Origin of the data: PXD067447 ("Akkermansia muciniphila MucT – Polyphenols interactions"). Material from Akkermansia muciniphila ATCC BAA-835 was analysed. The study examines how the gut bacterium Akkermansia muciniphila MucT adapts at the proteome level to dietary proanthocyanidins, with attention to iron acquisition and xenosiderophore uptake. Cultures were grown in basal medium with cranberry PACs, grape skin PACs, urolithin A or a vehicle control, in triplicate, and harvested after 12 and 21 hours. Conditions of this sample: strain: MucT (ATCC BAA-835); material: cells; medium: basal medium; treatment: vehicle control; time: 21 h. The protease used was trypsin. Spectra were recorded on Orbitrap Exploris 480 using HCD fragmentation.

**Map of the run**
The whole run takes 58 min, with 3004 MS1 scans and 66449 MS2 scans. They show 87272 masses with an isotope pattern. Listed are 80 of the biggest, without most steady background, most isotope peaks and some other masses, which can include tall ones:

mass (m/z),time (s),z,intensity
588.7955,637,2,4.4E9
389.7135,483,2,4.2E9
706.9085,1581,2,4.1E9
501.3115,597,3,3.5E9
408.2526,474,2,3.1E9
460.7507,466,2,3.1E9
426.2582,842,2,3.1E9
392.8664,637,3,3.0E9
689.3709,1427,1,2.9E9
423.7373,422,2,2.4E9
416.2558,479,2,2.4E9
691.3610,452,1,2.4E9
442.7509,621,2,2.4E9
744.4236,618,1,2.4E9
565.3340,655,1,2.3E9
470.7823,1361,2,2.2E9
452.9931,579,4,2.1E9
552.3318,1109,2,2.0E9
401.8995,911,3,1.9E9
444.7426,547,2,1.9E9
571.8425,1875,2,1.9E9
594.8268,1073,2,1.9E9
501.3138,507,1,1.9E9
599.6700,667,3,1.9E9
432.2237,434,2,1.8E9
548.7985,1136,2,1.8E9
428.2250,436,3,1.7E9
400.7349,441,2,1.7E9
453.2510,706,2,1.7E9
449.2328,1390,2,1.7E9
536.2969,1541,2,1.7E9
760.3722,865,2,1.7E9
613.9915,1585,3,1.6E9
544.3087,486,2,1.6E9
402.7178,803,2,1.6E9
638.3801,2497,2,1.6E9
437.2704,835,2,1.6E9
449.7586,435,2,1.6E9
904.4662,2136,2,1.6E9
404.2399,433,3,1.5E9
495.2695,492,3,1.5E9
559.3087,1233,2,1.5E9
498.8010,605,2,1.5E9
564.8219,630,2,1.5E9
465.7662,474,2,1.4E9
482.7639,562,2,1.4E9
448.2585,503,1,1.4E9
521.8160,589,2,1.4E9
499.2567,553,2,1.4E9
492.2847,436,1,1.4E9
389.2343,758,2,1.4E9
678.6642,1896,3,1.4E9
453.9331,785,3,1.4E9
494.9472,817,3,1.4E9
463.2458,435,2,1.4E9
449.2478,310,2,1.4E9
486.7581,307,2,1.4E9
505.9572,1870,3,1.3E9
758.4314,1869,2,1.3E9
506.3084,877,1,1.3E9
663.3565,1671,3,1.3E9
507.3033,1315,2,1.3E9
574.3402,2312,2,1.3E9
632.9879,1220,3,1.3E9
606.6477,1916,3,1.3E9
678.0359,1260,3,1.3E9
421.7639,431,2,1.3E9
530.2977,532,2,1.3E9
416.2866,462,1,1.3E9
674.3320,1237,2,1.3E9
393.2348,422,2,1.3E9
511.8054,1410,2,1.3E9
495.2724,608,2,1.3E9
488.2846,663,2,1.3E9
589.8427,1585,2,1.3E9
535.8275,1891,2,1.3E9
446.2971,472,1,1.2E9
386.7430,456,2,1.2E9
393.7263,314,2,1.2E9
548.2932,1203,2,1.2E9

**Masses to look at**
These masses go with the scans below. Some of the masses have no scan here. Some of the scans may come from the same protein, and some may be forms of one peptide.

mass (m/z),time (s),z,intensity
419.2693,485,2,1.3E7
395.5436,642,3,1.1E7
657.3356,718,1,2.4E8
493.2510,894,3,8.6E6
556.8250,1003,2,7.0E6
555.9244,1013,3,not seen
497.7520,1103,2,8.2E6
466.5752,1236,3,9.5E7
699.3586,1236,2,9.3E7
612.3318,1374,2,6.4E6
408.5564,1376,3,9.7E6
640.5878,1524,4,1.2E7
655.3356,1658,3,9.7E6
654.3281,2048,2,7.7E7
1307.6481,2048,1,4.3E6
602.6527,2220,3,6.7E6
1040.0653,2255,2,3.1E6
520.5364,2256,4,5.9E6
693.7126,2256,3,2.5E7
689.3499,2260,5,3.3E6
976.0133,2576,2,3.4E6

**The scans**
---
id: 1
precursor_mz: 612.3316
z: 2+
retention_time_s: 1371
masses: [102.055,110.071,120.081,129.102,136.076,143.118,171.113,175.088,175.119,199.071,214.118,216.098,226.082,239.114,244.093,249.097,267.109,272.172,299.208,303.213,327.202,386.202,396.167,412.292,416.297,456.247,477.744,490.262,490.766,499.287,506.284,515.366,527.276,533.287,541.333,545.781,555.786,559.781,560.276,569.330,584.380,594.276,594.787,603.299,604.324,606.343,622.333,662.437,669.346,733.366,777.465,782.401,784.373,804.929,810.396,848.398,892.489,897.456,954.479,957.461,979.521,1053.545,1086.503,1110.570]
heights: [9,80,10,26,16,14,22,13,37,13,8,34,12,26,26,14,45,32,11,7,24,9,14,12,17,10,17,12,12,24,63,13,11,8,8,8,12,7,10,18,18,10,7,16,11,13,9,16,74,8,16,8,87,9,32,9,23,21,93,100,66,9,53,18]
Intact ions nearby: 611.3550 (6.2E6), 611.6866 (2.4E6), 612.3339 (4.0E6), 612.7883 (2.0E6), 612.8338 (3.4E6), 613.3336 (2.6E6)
Assignment: LGVGIDYPHPR - 99%
Peak labels:
ion	m/z
y1	175.119
y2	272.172
y4	506.284
y5	669.346
y6	784.373
y7	897.456
y8	954.479
y8(2+)	477.744
y9	1053.545
y9(2+)	527.276
y10	1110.570
y10(2+)	555.786
b2	171.113
b4	327.202
a2	143.118
a4	299.208
int(GVG)	214.118
Imm-H	110.071
Imm-Y	136.076

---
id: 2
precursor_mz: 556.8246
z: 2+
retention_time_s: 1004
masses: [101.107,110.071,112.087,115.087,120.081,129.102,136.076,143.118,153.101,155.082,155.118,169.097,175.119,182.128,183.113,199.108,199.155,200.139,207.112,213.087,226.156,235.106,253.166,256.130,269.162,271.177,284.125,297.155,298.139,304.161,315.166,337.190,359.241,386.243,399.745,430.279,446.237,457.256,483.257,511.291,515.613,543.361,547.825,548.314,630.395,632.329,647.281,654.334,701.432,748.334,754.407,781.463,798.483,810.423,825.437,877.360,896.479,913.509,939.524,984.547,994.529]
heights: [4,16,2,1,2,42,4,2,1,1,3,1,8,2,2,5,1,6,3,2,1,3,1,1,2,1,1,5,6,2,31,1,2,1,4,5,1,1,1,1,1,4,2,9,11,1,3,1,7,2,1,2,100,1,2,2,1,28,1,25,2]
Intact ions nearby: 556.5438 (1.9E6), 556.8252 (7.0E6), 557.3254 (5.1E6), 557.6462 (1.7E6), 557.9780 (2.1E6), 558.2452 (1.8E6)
Assignment: KADPASIAAIR - 99%
Peak labels:
ion	m/z
y1	175.119
y3	359.241
y4	430.279
y5	543.361
y6	630.395
y7	701.432
y8	798.483
y8(2+)	399.745
y9	913.509
y9(2+)	457.256
y10	984.547
b2	200.139
b3	315.166
b5	483.257
b8	754.407
y2-17	271.177
y8-17	781.463
y9-17	896.479
b2-18	182.128
b2-17	183.113
b3-18	297.155
b3-17	298.139
a1	101.107
precursor-17(2+)	548.314
int(PA)	169.097
int(DP)	213.087
int(PAS)	256.130
int(ADP)	284.125
int(PASIAA)	511.291
Imm-R-17	112.087

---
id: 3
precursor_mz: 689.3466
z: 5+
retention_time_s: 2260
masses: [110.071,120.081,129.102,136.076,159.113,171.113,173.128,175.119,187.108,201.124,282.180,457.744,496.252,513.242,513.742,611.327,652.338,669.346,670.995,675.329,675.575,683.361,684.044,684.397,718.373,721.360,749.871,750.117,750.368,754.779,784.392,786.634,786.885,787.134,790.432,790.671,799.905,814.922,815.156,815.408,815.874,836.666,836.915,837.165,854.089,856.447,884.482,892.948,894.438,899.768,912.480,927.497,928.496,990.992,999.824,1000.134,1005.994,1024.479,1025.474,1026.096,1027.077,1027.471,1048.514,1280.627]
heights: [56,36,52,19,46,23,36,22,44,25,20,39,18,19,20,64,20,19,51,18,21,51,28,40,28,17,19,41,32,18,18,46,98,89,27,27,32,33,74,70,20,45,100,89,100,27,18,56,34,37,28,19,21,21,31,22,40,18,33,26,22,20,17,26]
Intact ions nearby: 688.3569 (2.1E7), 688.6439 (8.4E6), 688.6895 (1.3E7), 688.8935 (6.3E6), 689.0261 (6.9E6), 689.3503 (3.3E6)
Assignment: VSLFDALHPLSDHPEWYVDGLHPTEQGARR - 90%
Peak labels:
ion	m/z
y1	175.119
y8(2+)	457.744
y11(2+)	611.327
y13(2+)	718.373
y14(2+)	799.905
y15(2+)	892.948
y17(2+)	1005.994
y17(3+)	670.995
y22(2+)	1280.627
y22(3+)	854.089
y23(3+)	899.768
y27(3+)	1048.514
b2	187.108
b3-18	282.180
a2	159.113
Imm-H	110.071
Imm-F	120.081
Imm-Y	136.076

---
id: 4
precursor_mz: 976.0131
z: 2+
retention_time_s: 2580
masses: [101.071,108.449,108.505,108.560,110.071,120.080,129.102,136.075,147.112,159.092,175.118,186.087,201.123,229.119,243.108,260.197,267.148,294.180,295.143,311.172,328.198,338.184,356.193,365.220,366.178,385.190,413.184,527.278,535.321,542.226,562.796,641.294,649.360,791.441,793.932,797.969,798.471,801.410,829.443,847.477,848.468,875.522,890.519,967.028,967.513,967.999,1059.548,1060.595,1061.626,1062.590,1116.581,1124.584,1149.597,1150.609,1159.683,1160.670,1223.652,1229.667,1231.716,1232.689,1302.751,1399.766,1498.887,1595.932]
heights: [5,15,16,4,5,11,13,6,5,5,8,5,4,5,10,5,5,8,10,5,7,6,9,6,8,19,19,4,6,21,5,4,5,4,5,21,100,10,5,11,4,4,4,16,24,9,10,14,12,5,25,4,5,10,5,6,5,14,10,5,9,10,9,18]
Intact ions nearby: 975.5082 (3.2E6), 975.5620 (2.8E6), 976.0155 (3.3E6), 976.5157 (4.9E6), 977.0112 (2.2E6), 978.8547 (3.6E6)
Assignment: FFAWGLLGPDYRGPLNK - 99%
Peak labels:
ion	m/z
y1	147.112
y7	847.477
y9	1059.548
y10	1116.581
y11	1229.667
y13	1399.766
b2	295.143
b3	366.178
y1-18	129.102
a2	267.148
a3	338.184
Imm-F	120.080
Imm-Y	136.075
Imm-W	159.092
Probably mixed in: QGGLPPVAAVGQGFGAAVLLK [z=2] - b2 186.087, b3 243.108, y2 260.197, b4 356.193, b9 791.441, y12 1159.683

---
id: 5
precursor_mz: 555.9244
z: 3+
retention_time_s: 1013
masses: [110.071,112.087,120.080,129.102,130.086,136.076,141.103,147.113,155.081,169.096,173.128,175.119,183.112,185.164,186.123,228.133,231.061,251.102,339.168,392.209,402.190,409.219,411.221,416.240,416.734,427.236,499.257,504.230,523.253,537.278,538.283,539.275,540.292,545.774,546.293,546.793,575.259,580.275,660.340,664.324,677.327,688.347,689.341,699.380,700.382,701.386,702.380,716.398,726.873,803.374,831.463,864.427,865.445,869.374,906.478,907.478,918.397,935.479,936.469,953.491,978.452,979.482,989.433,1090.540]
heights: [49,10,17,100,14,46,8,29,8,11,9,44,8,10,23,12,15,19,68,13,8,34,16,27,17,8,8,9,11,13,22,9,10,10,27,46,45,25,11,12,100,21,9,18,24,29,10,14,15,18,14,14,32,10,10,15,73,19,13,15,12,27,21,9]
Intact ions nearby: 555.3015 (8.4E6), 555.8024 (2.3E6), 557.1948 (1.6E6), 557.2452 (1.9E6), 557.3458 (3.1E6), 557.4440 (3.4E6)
Assignment: MRESALDDAPGMSASK - 99%
Peak labels:
ion	m/z
y1	147.113
y4	392.209
y5	523.253
y6	580.275
y7	677.327
y7(2+)	339.168
b5	575.259
b6	688.347
b7	803.374
b7(2+)	402.190
b8	918.397
b9	989.433
y1-18	129.102
y1-17	130.086
Imm-R-17	112.087

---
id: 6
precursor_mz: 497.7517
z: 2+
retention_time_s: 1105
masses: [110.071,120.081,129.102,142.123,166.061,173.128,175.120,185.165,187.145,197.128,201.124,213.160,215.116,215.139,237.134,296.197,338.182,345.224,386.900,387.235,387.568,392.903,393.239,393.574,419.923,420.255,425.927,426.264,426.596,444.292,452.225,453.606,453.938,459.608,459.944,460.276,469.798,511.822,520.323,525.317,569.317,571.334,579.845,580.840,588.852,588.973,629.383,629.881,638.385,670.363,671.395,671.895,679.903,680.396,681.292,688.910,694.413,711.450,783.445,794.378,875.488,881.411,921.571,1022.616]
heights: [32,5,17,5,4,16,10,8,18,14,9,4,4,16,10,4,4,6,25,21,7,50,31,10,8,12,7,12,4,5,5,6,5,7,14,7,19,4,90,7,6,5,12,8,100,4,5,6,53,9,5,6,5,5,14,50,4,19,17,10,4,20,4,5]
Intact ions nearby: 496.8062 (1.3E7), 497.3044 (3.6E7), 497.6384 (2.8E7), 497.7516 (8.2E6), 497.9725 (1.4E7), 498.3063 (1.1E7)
Assignment: ISINDYNR - 90%
Peak labels:
ion	m/z
y1	175.120
y3	452.225
y5	681.292
y6	794.378
y7	881.411
b2	201.124
b3-18	296.197
a2	173.128

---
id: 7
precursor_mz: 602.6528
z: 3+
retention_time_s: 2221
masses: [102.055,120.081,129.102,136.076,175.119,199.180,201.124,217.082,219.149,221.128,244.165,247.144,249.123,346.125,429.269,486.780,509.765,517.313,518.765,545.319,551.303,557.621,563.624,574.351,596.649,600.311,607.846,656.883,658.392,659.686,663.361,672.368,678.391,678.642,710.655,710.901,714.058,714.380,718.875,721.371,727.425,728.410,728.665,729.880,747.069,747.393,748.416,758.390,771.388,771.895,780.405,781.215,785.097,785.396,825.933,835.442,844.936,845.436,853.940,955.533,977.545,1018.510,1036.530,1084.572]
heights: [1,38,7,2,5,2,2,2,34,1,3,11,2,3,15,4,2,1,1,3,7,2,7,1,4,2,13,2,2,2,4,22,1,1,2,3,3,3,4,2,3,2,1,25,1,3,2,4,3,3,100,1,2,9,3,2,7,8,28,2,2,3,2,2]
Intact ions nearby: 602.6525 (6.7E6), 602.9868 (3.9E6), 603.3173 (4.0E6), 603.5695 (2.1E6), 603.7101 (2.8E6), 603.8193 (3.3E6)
Assignment: VFTDELEDLARTQIR - 99%
Peak labels:
ion	m/z
y1	175.119
y4	517.313
y7(2+)	429.269
y8(2+)	486.780
y9(2+)	551.303
y10(2+)	607.846
y11(2+)	672.368
y12(2+)	729.880
y13(2+)	780.405
y14(2+)	853.940
b2	247.144
y6-17	727.425
y8-17	955.533
y9-17	1084.572
y11-18(2+)	663.361
y12-17(2+)	721.371
y13-17(2+)	771.895
y14-18(2+)	844.936
a2	219.149
precursor-18(3+)	596.649
int(TD)	217.082
int(FT-28)	221.128
int(FT)	249.123
int(TDE)	346.125
Imm-E	102.055
Imm-F	120.081
y14-18(2+)+i	845.436

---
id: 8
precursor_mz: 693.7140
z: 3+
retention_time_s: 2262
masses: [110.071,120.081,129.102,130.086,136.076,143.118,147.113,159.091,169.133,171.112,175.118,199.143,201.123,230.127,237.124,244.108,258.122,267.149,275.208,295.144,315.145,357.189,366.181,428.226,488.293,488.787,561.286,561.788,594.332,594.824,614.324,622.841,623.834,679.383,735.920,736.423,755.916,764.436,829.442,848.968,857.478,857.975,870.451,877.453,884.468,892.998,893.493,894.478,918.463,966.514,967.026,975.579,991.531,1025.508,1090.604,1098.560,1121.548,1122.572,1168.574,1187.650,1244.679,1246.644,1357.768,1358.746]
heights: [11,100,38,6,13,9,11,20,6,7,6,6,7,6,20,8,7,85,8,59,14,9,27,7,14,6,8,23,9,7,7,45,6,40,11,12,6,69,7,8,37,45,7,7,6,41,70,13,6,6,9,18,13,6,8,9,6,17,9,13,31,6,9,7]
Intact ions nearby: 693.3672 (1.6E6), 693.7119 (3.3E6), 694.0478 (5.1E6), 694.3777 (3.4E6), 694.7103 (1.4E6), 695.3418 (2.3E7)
Relative to scan 4, this peptide measures about 128.11 Da heavier. The peaks in common include scan 4's b2, b3 and y1. Moved by the same mass: scan 4's y7 to 975.579 (y8 here), y9 to 1187.650 (y10 here), y10 to 1244.679 (y11 here), y11 to 1357.768 (y12 here).
Assignment: FFAWGLLGPDYRGPLNKK - 99%
Peak labels:
ion	m/z
y1	147.113
y2	275.208
y8	975.579
y8(2+)	488.293
y9	1090.604
y10	1187.650
y10(2+)	594.332
y11	1244.679
y11(2+)	622.841
y12	1357.768
y12(2+)	679.383
y13(2+)	735.920
y14(2+)	764.436
y15(2+)	857.478
y16(2+)	892.998
b2	295.144
b3	366.181
b17(2+)	967.026
y1-18	129.102
y1-17	130.086
y11-17(2+)	614.324
y14-17(2+)	755.916
y15-17(2+)	848.968
y16-17(2+)	884.468
a2	267.149
int(GL-28)	143.118
int(GL)	171.112
int(WG)	244.108
int(AWG)	315.145
Imm-F	120.081
Imm-Y	136.076
Imm-W	159.091
y13(2+)+i	736.423
y15(2+)+i	857.975
y16(2+)+i	893.493

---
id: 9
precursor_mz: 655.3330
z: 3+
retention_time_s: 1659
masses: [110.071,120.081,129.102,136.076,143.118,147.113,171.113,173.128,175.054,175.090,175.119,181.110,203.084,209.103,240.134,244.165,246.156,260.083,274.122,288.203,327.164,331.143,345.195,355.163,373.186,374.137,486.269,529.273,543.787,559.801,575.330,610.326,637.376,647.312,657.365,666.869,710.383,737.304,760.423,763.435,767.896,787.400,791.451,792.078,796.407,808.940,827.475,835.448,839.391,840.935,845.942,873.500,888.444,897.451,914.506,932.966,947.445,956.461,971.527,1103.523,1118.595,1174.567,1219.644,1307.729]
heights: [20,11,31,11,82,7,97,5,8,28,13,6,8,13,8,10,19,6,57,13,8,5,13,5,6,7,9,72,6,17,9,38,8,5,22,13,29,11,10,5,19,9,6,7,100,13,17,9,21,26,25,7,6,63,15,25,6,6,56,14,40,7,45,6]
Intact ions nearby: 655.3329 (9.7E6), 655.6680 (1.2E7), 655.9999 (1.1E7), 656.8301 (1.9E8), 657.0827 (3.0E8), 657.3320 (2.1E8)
Assignment: VACVGDSITFGSGLKPGEAR - 99%
Peak labels:
ion	m/z
y1	175.119
y2	246.156
y5	529.273
y6	657.365
y8	827.475
y9	914.506
y10	971.527
y10(2+)	486.269
y11	1118.595
y11(2+)	559.801
y12	1219.644
y12(2+)	610.326
y13(2+)	666.869
y14(2+)	710.383
y15(2+)	767.896
y16(2+)	796.407
y17(2+)	845.942
y18(2+)	897.451
y19(2+)	932.966
b2	171.113
b3	274.122
y16-18(2+)	787.400
y18-18(2+)	888.444
a2	143.118
int(AC)	175.054
int(CV-28)	175.090
int(CV)	203.084
int(ACVG)	331.143
int(PGEA)	355.163
Imm-F	120.081
Probably mixed in: HAFSMYPIMSK [z=2] - y1 147.113, b2 209.103, b6 737.304, b8 947.445, y8 956.461, y9 1103.523, y10 1174.567

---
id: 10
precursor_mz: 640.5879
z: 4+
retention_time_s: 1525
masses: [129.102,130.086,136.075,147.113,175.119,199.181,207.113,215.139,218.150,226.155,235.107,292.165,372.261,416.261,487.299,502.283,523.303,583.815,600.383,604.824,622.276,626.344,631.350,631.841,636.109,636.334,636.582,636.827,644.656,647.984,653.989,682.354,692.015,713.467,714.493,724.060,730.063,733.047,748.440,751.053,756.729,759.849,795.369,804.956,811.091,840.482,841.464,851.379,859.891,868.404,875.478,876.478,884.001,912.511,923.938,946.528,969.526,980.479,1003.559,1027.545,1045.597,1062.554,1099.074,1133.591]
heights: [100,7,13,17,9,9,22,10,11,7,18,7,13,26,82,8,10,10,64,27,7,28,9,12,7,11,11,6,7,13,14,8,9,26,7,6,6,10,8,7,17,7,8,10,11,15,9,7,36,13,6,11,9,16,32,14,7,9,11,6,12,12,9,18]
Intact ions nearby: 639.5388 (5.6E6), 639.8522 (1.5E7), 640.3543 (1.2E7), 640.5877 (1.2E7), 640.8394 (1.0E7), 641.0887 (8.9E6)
Assignment: KYAGSDNGSAANRPEAEKLIAAVAR - 99%
Peak labels:
ion	m/z
y1	175.119
y4	416.261
y5	487.299
y6	600.383
y7	713.467
y15(2+)	804.956
y16(2+)	840.482
y17(2+)	884.001
y18(2+)	912.511
y19(2+)	969.526
y22(2+)	1099.074
y22(3+)	733.047
y23(3+)	756.729
b2	292.165
b15(2+)	759.849
b16(2+)	795.369
b17(2+)	859.891
b18(2+)	923.938
b19(2+)	980.479
b19(3+)	653.989
y17-17(2+)	875.478
b17-17(2+)	851.379
precursor-17(4+)	636.334
int(YA-28)	207.113
int(YA)	235.107
Imm-Y	136.075
precursor-17(4+)+i	636.582

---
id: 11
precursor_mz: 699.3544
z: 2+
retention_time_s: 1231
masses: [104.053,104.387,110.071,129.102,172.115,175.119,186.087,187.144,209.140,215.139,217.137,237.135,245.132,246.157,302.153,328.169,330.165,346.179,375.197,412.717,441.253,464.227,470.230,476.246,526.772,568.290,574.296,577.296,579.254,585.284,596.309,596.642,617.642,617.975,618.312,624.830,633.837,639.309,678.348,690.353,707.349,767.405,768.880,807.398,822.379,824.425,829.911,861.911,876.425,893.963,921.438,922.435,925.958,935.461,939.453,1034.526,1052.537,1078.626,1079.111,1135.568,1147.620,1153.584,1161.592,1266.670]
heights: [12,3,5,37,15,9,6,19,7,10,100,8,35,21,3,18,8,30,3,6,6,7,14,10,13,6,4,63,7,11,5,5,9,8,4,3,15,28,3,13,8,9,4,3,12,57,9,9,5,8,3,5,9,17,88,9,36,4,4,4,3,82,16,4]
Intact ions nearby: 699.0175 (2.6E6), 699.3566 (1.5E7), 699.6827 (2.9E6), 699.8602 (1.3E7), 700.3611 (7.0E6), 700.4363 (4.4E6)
Assignment: MITIDGKYTEAR - 90%
Peak labels:
ion	m/z
y1	175.119
y2	246.157
y3	375.197
y4	476.246
y5	639.309
y6	767.405
y7	824.425
y7(2+)	412.717
y8	939.453
y8(2+)	470.230
y9	1052.537
y9(2+)	526.772
y10	1153.584
y10(2+)	577.296
y11	1266.670
y11(2+)	633.837
b2	245.132
b3	346.179
b5	574.296
y7-17	807.398
y8-18	921.438
y8-17	922.435
y9-18	1034.526
y10-18	1135.568
y10-18(2+)	568.290
y11-18(2+)	624.830
b3-18	328.169
b4-18	441.253
a2	217.137
precursor-18(2+)	690.353
int(IT-28)	187.144
int(IT)	215.139
int(TID)	330.165
Imm-M	104.053

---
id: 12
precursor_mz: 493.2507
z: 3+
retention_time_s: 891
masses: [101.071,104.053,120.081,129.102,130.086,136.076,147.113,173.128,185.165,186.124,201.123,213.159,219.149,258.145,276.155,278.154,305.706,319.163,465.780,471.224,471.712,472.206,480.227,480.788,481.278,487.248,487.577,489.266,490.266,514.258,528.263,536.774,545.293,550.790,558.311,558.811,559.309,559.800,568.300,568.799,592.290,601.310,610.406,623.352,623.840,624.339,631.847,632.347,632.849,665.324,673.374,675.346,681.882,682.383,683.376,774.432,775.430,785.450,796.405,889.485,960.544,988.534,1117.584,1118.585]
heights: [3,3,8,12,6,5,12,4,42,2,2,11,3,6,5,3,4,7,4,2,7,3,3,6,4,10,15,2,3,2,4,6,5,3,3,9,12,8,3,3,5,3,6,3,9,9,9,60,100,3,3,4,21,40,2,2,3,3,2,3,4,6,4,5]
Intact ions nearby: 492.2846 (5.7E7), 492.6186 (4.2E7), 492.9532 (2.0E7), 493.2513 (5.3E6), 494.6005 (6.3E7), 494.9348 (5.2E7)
Assignment: QYRPHYNIQMK - 99%
Peak labels:
ion	m/z
y1	147.113
y2	278.154
y6	796.405
y10(2+)	675.346
b4	545.293
b7(2+)	480.227
b8(2+)	536.774
y1-18	129.102
y1-17	130.086
b4-17	528.263
b5-17	665.324
b7-18(2+)	471.224
b7-17(2+)	471.712
b9-17(2+)	592.290
a1	101.071
precursor-18(3+)	487.248
precursor-17(3+)	487.577
Imm-M	104.053
Imm-Y	136.076

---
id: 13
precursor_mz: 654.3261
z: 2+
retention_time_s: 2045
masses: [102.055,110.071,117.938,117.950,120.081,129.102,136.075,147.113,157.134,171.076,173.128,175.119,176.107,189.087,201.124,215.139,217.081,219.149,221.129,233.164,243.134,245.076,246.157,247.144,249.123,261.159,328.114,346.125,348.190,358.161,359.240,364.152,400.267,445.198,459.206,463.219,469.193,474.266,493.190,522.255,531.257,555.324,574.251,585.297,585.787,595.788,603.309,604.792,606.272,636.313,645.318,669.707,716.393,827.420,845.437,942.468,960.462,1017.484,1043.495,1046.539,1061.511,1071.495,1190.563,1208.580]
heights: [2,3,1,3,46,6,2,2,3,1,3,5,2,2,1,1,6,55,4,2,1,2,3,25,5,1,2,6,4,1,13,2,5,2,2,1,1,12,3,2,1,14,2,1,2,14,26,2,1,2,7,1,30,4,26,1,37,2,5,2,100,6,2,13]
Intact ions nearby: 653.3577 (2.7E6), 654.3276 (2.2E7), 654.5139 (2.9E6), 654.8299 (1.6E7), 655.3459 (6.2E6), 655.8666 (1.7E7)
Relative to scan 7, the neutral mass is about 498.30 Da lighter. The peaks in common include that scan's b2 and y1. Moved by the same mass, divided by the ion's charge: scan 7's y13(2+) to 531.257 (y9(2+) here), y14(2+) to 604.792 (y10(2+) here).
Assignment: VFTDELEDLAR - 99%
Peak labels:
ion	m/z
y1	175.119
y2	246.157
y3	359.240
y4	474.266
y5	603.309
y6	716.393
y7	845.437
y8	960.462
y9	1061.511
y9(2+)	531.257
y10	1208.580
y10(2+)	604.792
b2	247.144
b3	348.190
b4	463.219
y5-18	585.297
y7-18	827.420
y9-18	1043.495
y9-18(2+)	522.255
y10-18	1190.563
y10-18(2+)	595.788
b5-18	574.251
a2	219.149
precursor-18(2+)	645.318
int(TD-28)	189.087
int(EL-28)	215.139
int(TD)	217.081
int(FT-28)	221.129
int(EL)	243.134
int(DE)	245.076
int(FT)	249.123
int(TDE-18)	328.114
int(TDE)	346.125
int(DEL)	358.161
int(FTD)	364.152
int(TDEL)	459.206
int(FTDE)	493.190
Imm-E	102.055
Imm-F	120.081

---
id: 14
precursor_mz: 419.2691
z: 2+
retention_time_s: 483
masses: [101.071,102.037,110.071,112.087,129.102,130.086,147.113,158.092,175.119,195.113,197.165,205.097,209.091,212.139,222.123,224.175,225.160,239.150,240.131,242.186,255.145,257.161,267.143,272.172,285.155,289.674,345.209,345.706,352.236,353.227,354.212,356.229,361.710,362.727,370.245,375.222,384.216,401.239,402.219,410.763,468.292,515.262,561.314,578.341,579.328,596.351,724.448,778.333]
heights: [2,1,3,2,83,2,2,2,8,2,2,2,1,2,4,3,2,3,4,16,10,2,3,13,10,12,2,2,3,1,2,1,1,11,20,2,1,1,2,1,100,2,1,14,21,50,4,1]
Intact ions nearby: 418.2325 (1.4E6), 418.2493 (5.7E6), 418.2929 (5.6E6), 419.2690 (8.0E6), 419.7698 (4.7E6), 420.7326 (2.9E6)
Assignment: IKQPVPR - 99%
Peak labels:
ion	m/z
y1	175.119
y2	272.172
y4	468.292
y5	596.351
y6	724.448
y6(2+)	362.727
b2	242.186
b3	370.245
y1-17	158.092
y2-17	255.145
y3-18	353.227
y3-17	354.212
y5-17	579.328
b2-18	224.175
b2-17	225.160
b3-18	352.236
int(KQ)	257.161
Imm-Q	101.071
Imm-R-17	112.087

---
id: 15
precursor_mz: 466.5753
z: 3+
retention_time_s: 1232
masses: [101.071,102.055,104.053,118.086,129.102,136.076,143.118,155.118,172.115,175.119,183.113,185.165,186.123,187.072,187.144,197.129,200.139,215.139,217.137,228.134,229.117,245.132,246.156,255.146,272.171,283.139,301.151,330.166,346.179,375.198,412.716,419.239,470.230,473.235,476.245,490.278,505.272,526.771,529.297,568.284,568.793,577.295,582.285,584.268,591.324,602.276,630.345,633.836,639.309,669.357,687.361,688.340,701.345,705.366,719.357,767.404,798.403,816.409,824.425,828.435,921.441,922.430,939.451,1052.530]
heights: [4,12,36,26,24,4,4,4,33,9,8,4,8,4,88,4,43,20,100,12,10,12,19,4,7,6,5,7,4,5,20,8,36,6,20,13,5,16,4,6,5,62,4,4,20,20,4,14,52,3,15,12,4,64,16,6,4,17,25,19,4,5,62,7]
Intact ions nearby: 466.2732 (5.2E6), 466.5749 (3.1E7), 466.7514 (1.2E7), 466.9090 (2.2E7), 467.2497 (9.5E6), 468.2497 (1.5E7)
Same neutral mass as scan 11, in a different charge state and at about the same time. Shared peaks include scan 11's y7, y7(2+), y8, y8(2+), y9, y9(2+), y10(2+) and y11(2+).
Assignment: MITIDGKYTEAR - 99%
Peak labels:
ion	m/z
y1	175.119
y2	246.156
y3	375.198
y4	476.245
y5	639.309
y6	767.404
y7	824.425
y7(2+)	412.716
y8	939.451
y8(2+)	470.230
y9	1052.530
y9(2+)	526.771
y10(2+)	577.295
y11(2+)	633.836
b2	245.132
b3	346.179
y8-18	921.441
y8-17	922.430
y10-18(2+)	568.284
a2	217.137
int(GK)	186.123
int(IT-28)	187.144
int(IT-18)	197.129
int(IT)	215.139
int(ID)	229.117
int(DGK)	301.151
int(TID)	330.166
Imm-E	102.055
Imm-M	104.053
Imm-Y	136.076
Probably mixed in: NLNTAFPR [z=2] - b2 228.134, y2 272.171, y3 419.239, y4 490.278, y5 591.324, y6 705.366

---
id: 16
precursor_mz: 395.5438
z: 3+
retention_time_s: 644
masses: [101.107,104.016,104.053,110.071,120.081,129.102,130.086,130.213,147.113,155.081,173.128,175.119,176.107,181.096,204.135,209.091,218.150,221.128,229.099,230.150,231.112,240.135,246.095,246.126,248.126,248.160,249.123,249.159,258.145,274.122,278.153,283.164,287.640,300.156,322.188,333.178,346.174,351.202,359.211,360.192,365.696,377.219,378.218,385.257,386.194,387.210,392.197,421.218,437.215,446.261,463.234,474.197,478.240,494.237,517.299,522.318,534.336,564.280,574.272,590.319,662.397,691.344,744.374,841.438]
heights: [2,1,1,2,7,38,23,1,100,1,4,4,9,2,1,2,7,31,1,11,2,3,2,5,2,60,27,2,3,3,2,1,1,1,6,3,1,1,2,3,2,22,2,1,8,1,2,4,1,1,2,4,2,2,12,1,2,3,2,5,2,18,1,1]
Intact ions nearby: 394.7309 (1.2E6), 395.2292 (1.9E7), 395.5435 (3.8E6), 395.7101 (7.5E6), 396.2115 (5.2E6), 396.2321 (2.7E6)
Assignment: TKNPGIHDFR - 99%
Peak labels:
ion	m/z
y1	175.119
y2	322.188
y3	437.215
y4	574.272
y4(2+)	287.640
y6	744.374
y7	841.438
y7(2+)	421.218
y8(2+)	478.240
b2	230.150
b4(2+)	221.128
Imm-K	101.107
Imm-H	110.071
Imm-F	120.081

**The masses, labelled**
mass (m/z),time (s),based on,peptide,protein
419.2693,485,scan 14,IKQPVPR,Lipolytic protein G-D-S-L family (B2UNI1)
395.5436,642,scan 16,TKNPGIHDFR,Excinuclease ABC C subunit domain protein (B2URH7)
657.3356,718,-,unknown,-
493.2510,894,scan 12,QYRPHYNIQMK,Excinuclease ABC C subunit domain protein (B2URH7)
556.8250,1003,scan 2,KADPASIAAIR,Excinuclease ABC C subunit domain protein (B2URH7)
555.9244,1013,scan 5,MRESALDDAPGMSASK,Excinuclease ABC C subunit domain protein (B2URH7)
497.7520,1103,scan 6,ISINDYNR,Excinuclease ABC C subunit domain protein (B2URH7)
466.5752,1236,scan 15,MITIDGKYTEAR,3'-phosphate/5'-hydroxy nucleic acid ligase (B2UQK6)
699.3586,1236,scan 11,MITIDGKYTEAR,3'-phosphate/5'-hydroxy nucleic acid ligase (B2UQK6)
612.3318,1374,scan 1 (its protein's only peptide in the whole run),LGVGIDYPHPR,coaX (rests on one peptide)
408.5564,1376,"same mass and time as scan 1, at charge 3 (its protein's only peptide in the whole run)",LGVGIDYPHPR,coaX (rests on one peptide)
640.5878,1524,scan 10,KYAGSDNGSAANRPEAEKLIAAVAR,Lipolytic protein G-D-S-L family (B2UNI1)
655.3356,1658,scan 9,VACVGDSITFGSGLKPGEAR,Lipolytic protein G-D-S-L family (B2UNI1)
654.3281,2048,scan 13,VFTDELEDLAR,3'-phosphate/5'-hydroxy nucleic acid ligase (B2UQK6)
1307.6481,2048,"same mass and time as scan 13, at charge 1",VFTDELEDLAR,3'-phosphate/5'-hydroxy nucleic acid ligase (B2UQK6)
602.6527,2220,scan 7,VFTDELEDLARTQIR,3'-phosphate/5'-hydroxy nucleic acid ligase (B2UQK6)
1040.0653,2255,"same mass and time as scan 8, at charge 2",FFAWGLLGPDYRGPLNKK,Lipolytic protein G-D-S-L family (B2UNI1)
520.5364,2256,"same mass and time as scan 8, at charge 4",FFAWGLLGPDYRGPLNKK,Lipolytic protein G-D-S-L family (B2UNI1)
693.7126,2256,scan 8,FFAWGLLGPDYRGPLNKK,Lipolytic protein G-D-S-L family (B2UNI1)
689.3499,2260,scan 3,VSLFDALHPLSDHPEWYVDGLHPTEQGARR,Lipolytic protein G-D-S-L family (B2UNI1)
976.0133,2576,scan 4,FFAWGLLGPDYRGPLNK,Lipolytic protein G-D-S-L family (B2UNI1)

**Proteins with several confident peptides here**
- Scans 2, 5, 6, 12 and 16: 5 peptides of Excinuclease ABC C subunit domain protein (Amuc_1237, B2URH7). These scans cover residues 68-78, 138-147, 165-172, 437-452 and 468-478 of its 498 residues.
- Scans 3, 4, 8, 9, 10 and 14: 6 peptides of Lipolytic protein G-D-S-L family (Amuc_0455, B2UNI1). These scans cover residues 27-46, 137-154, 166-190, 194-223 and 238-244 of its 325 residues.
- Scans 7, 11, 13 and 15: 3 peptides of 3'-phosphate/5'-hydroxy nucleic acid ligase (Amuc_0909, B2UQK6). These scans cover residues 1-27 of its 371 residues.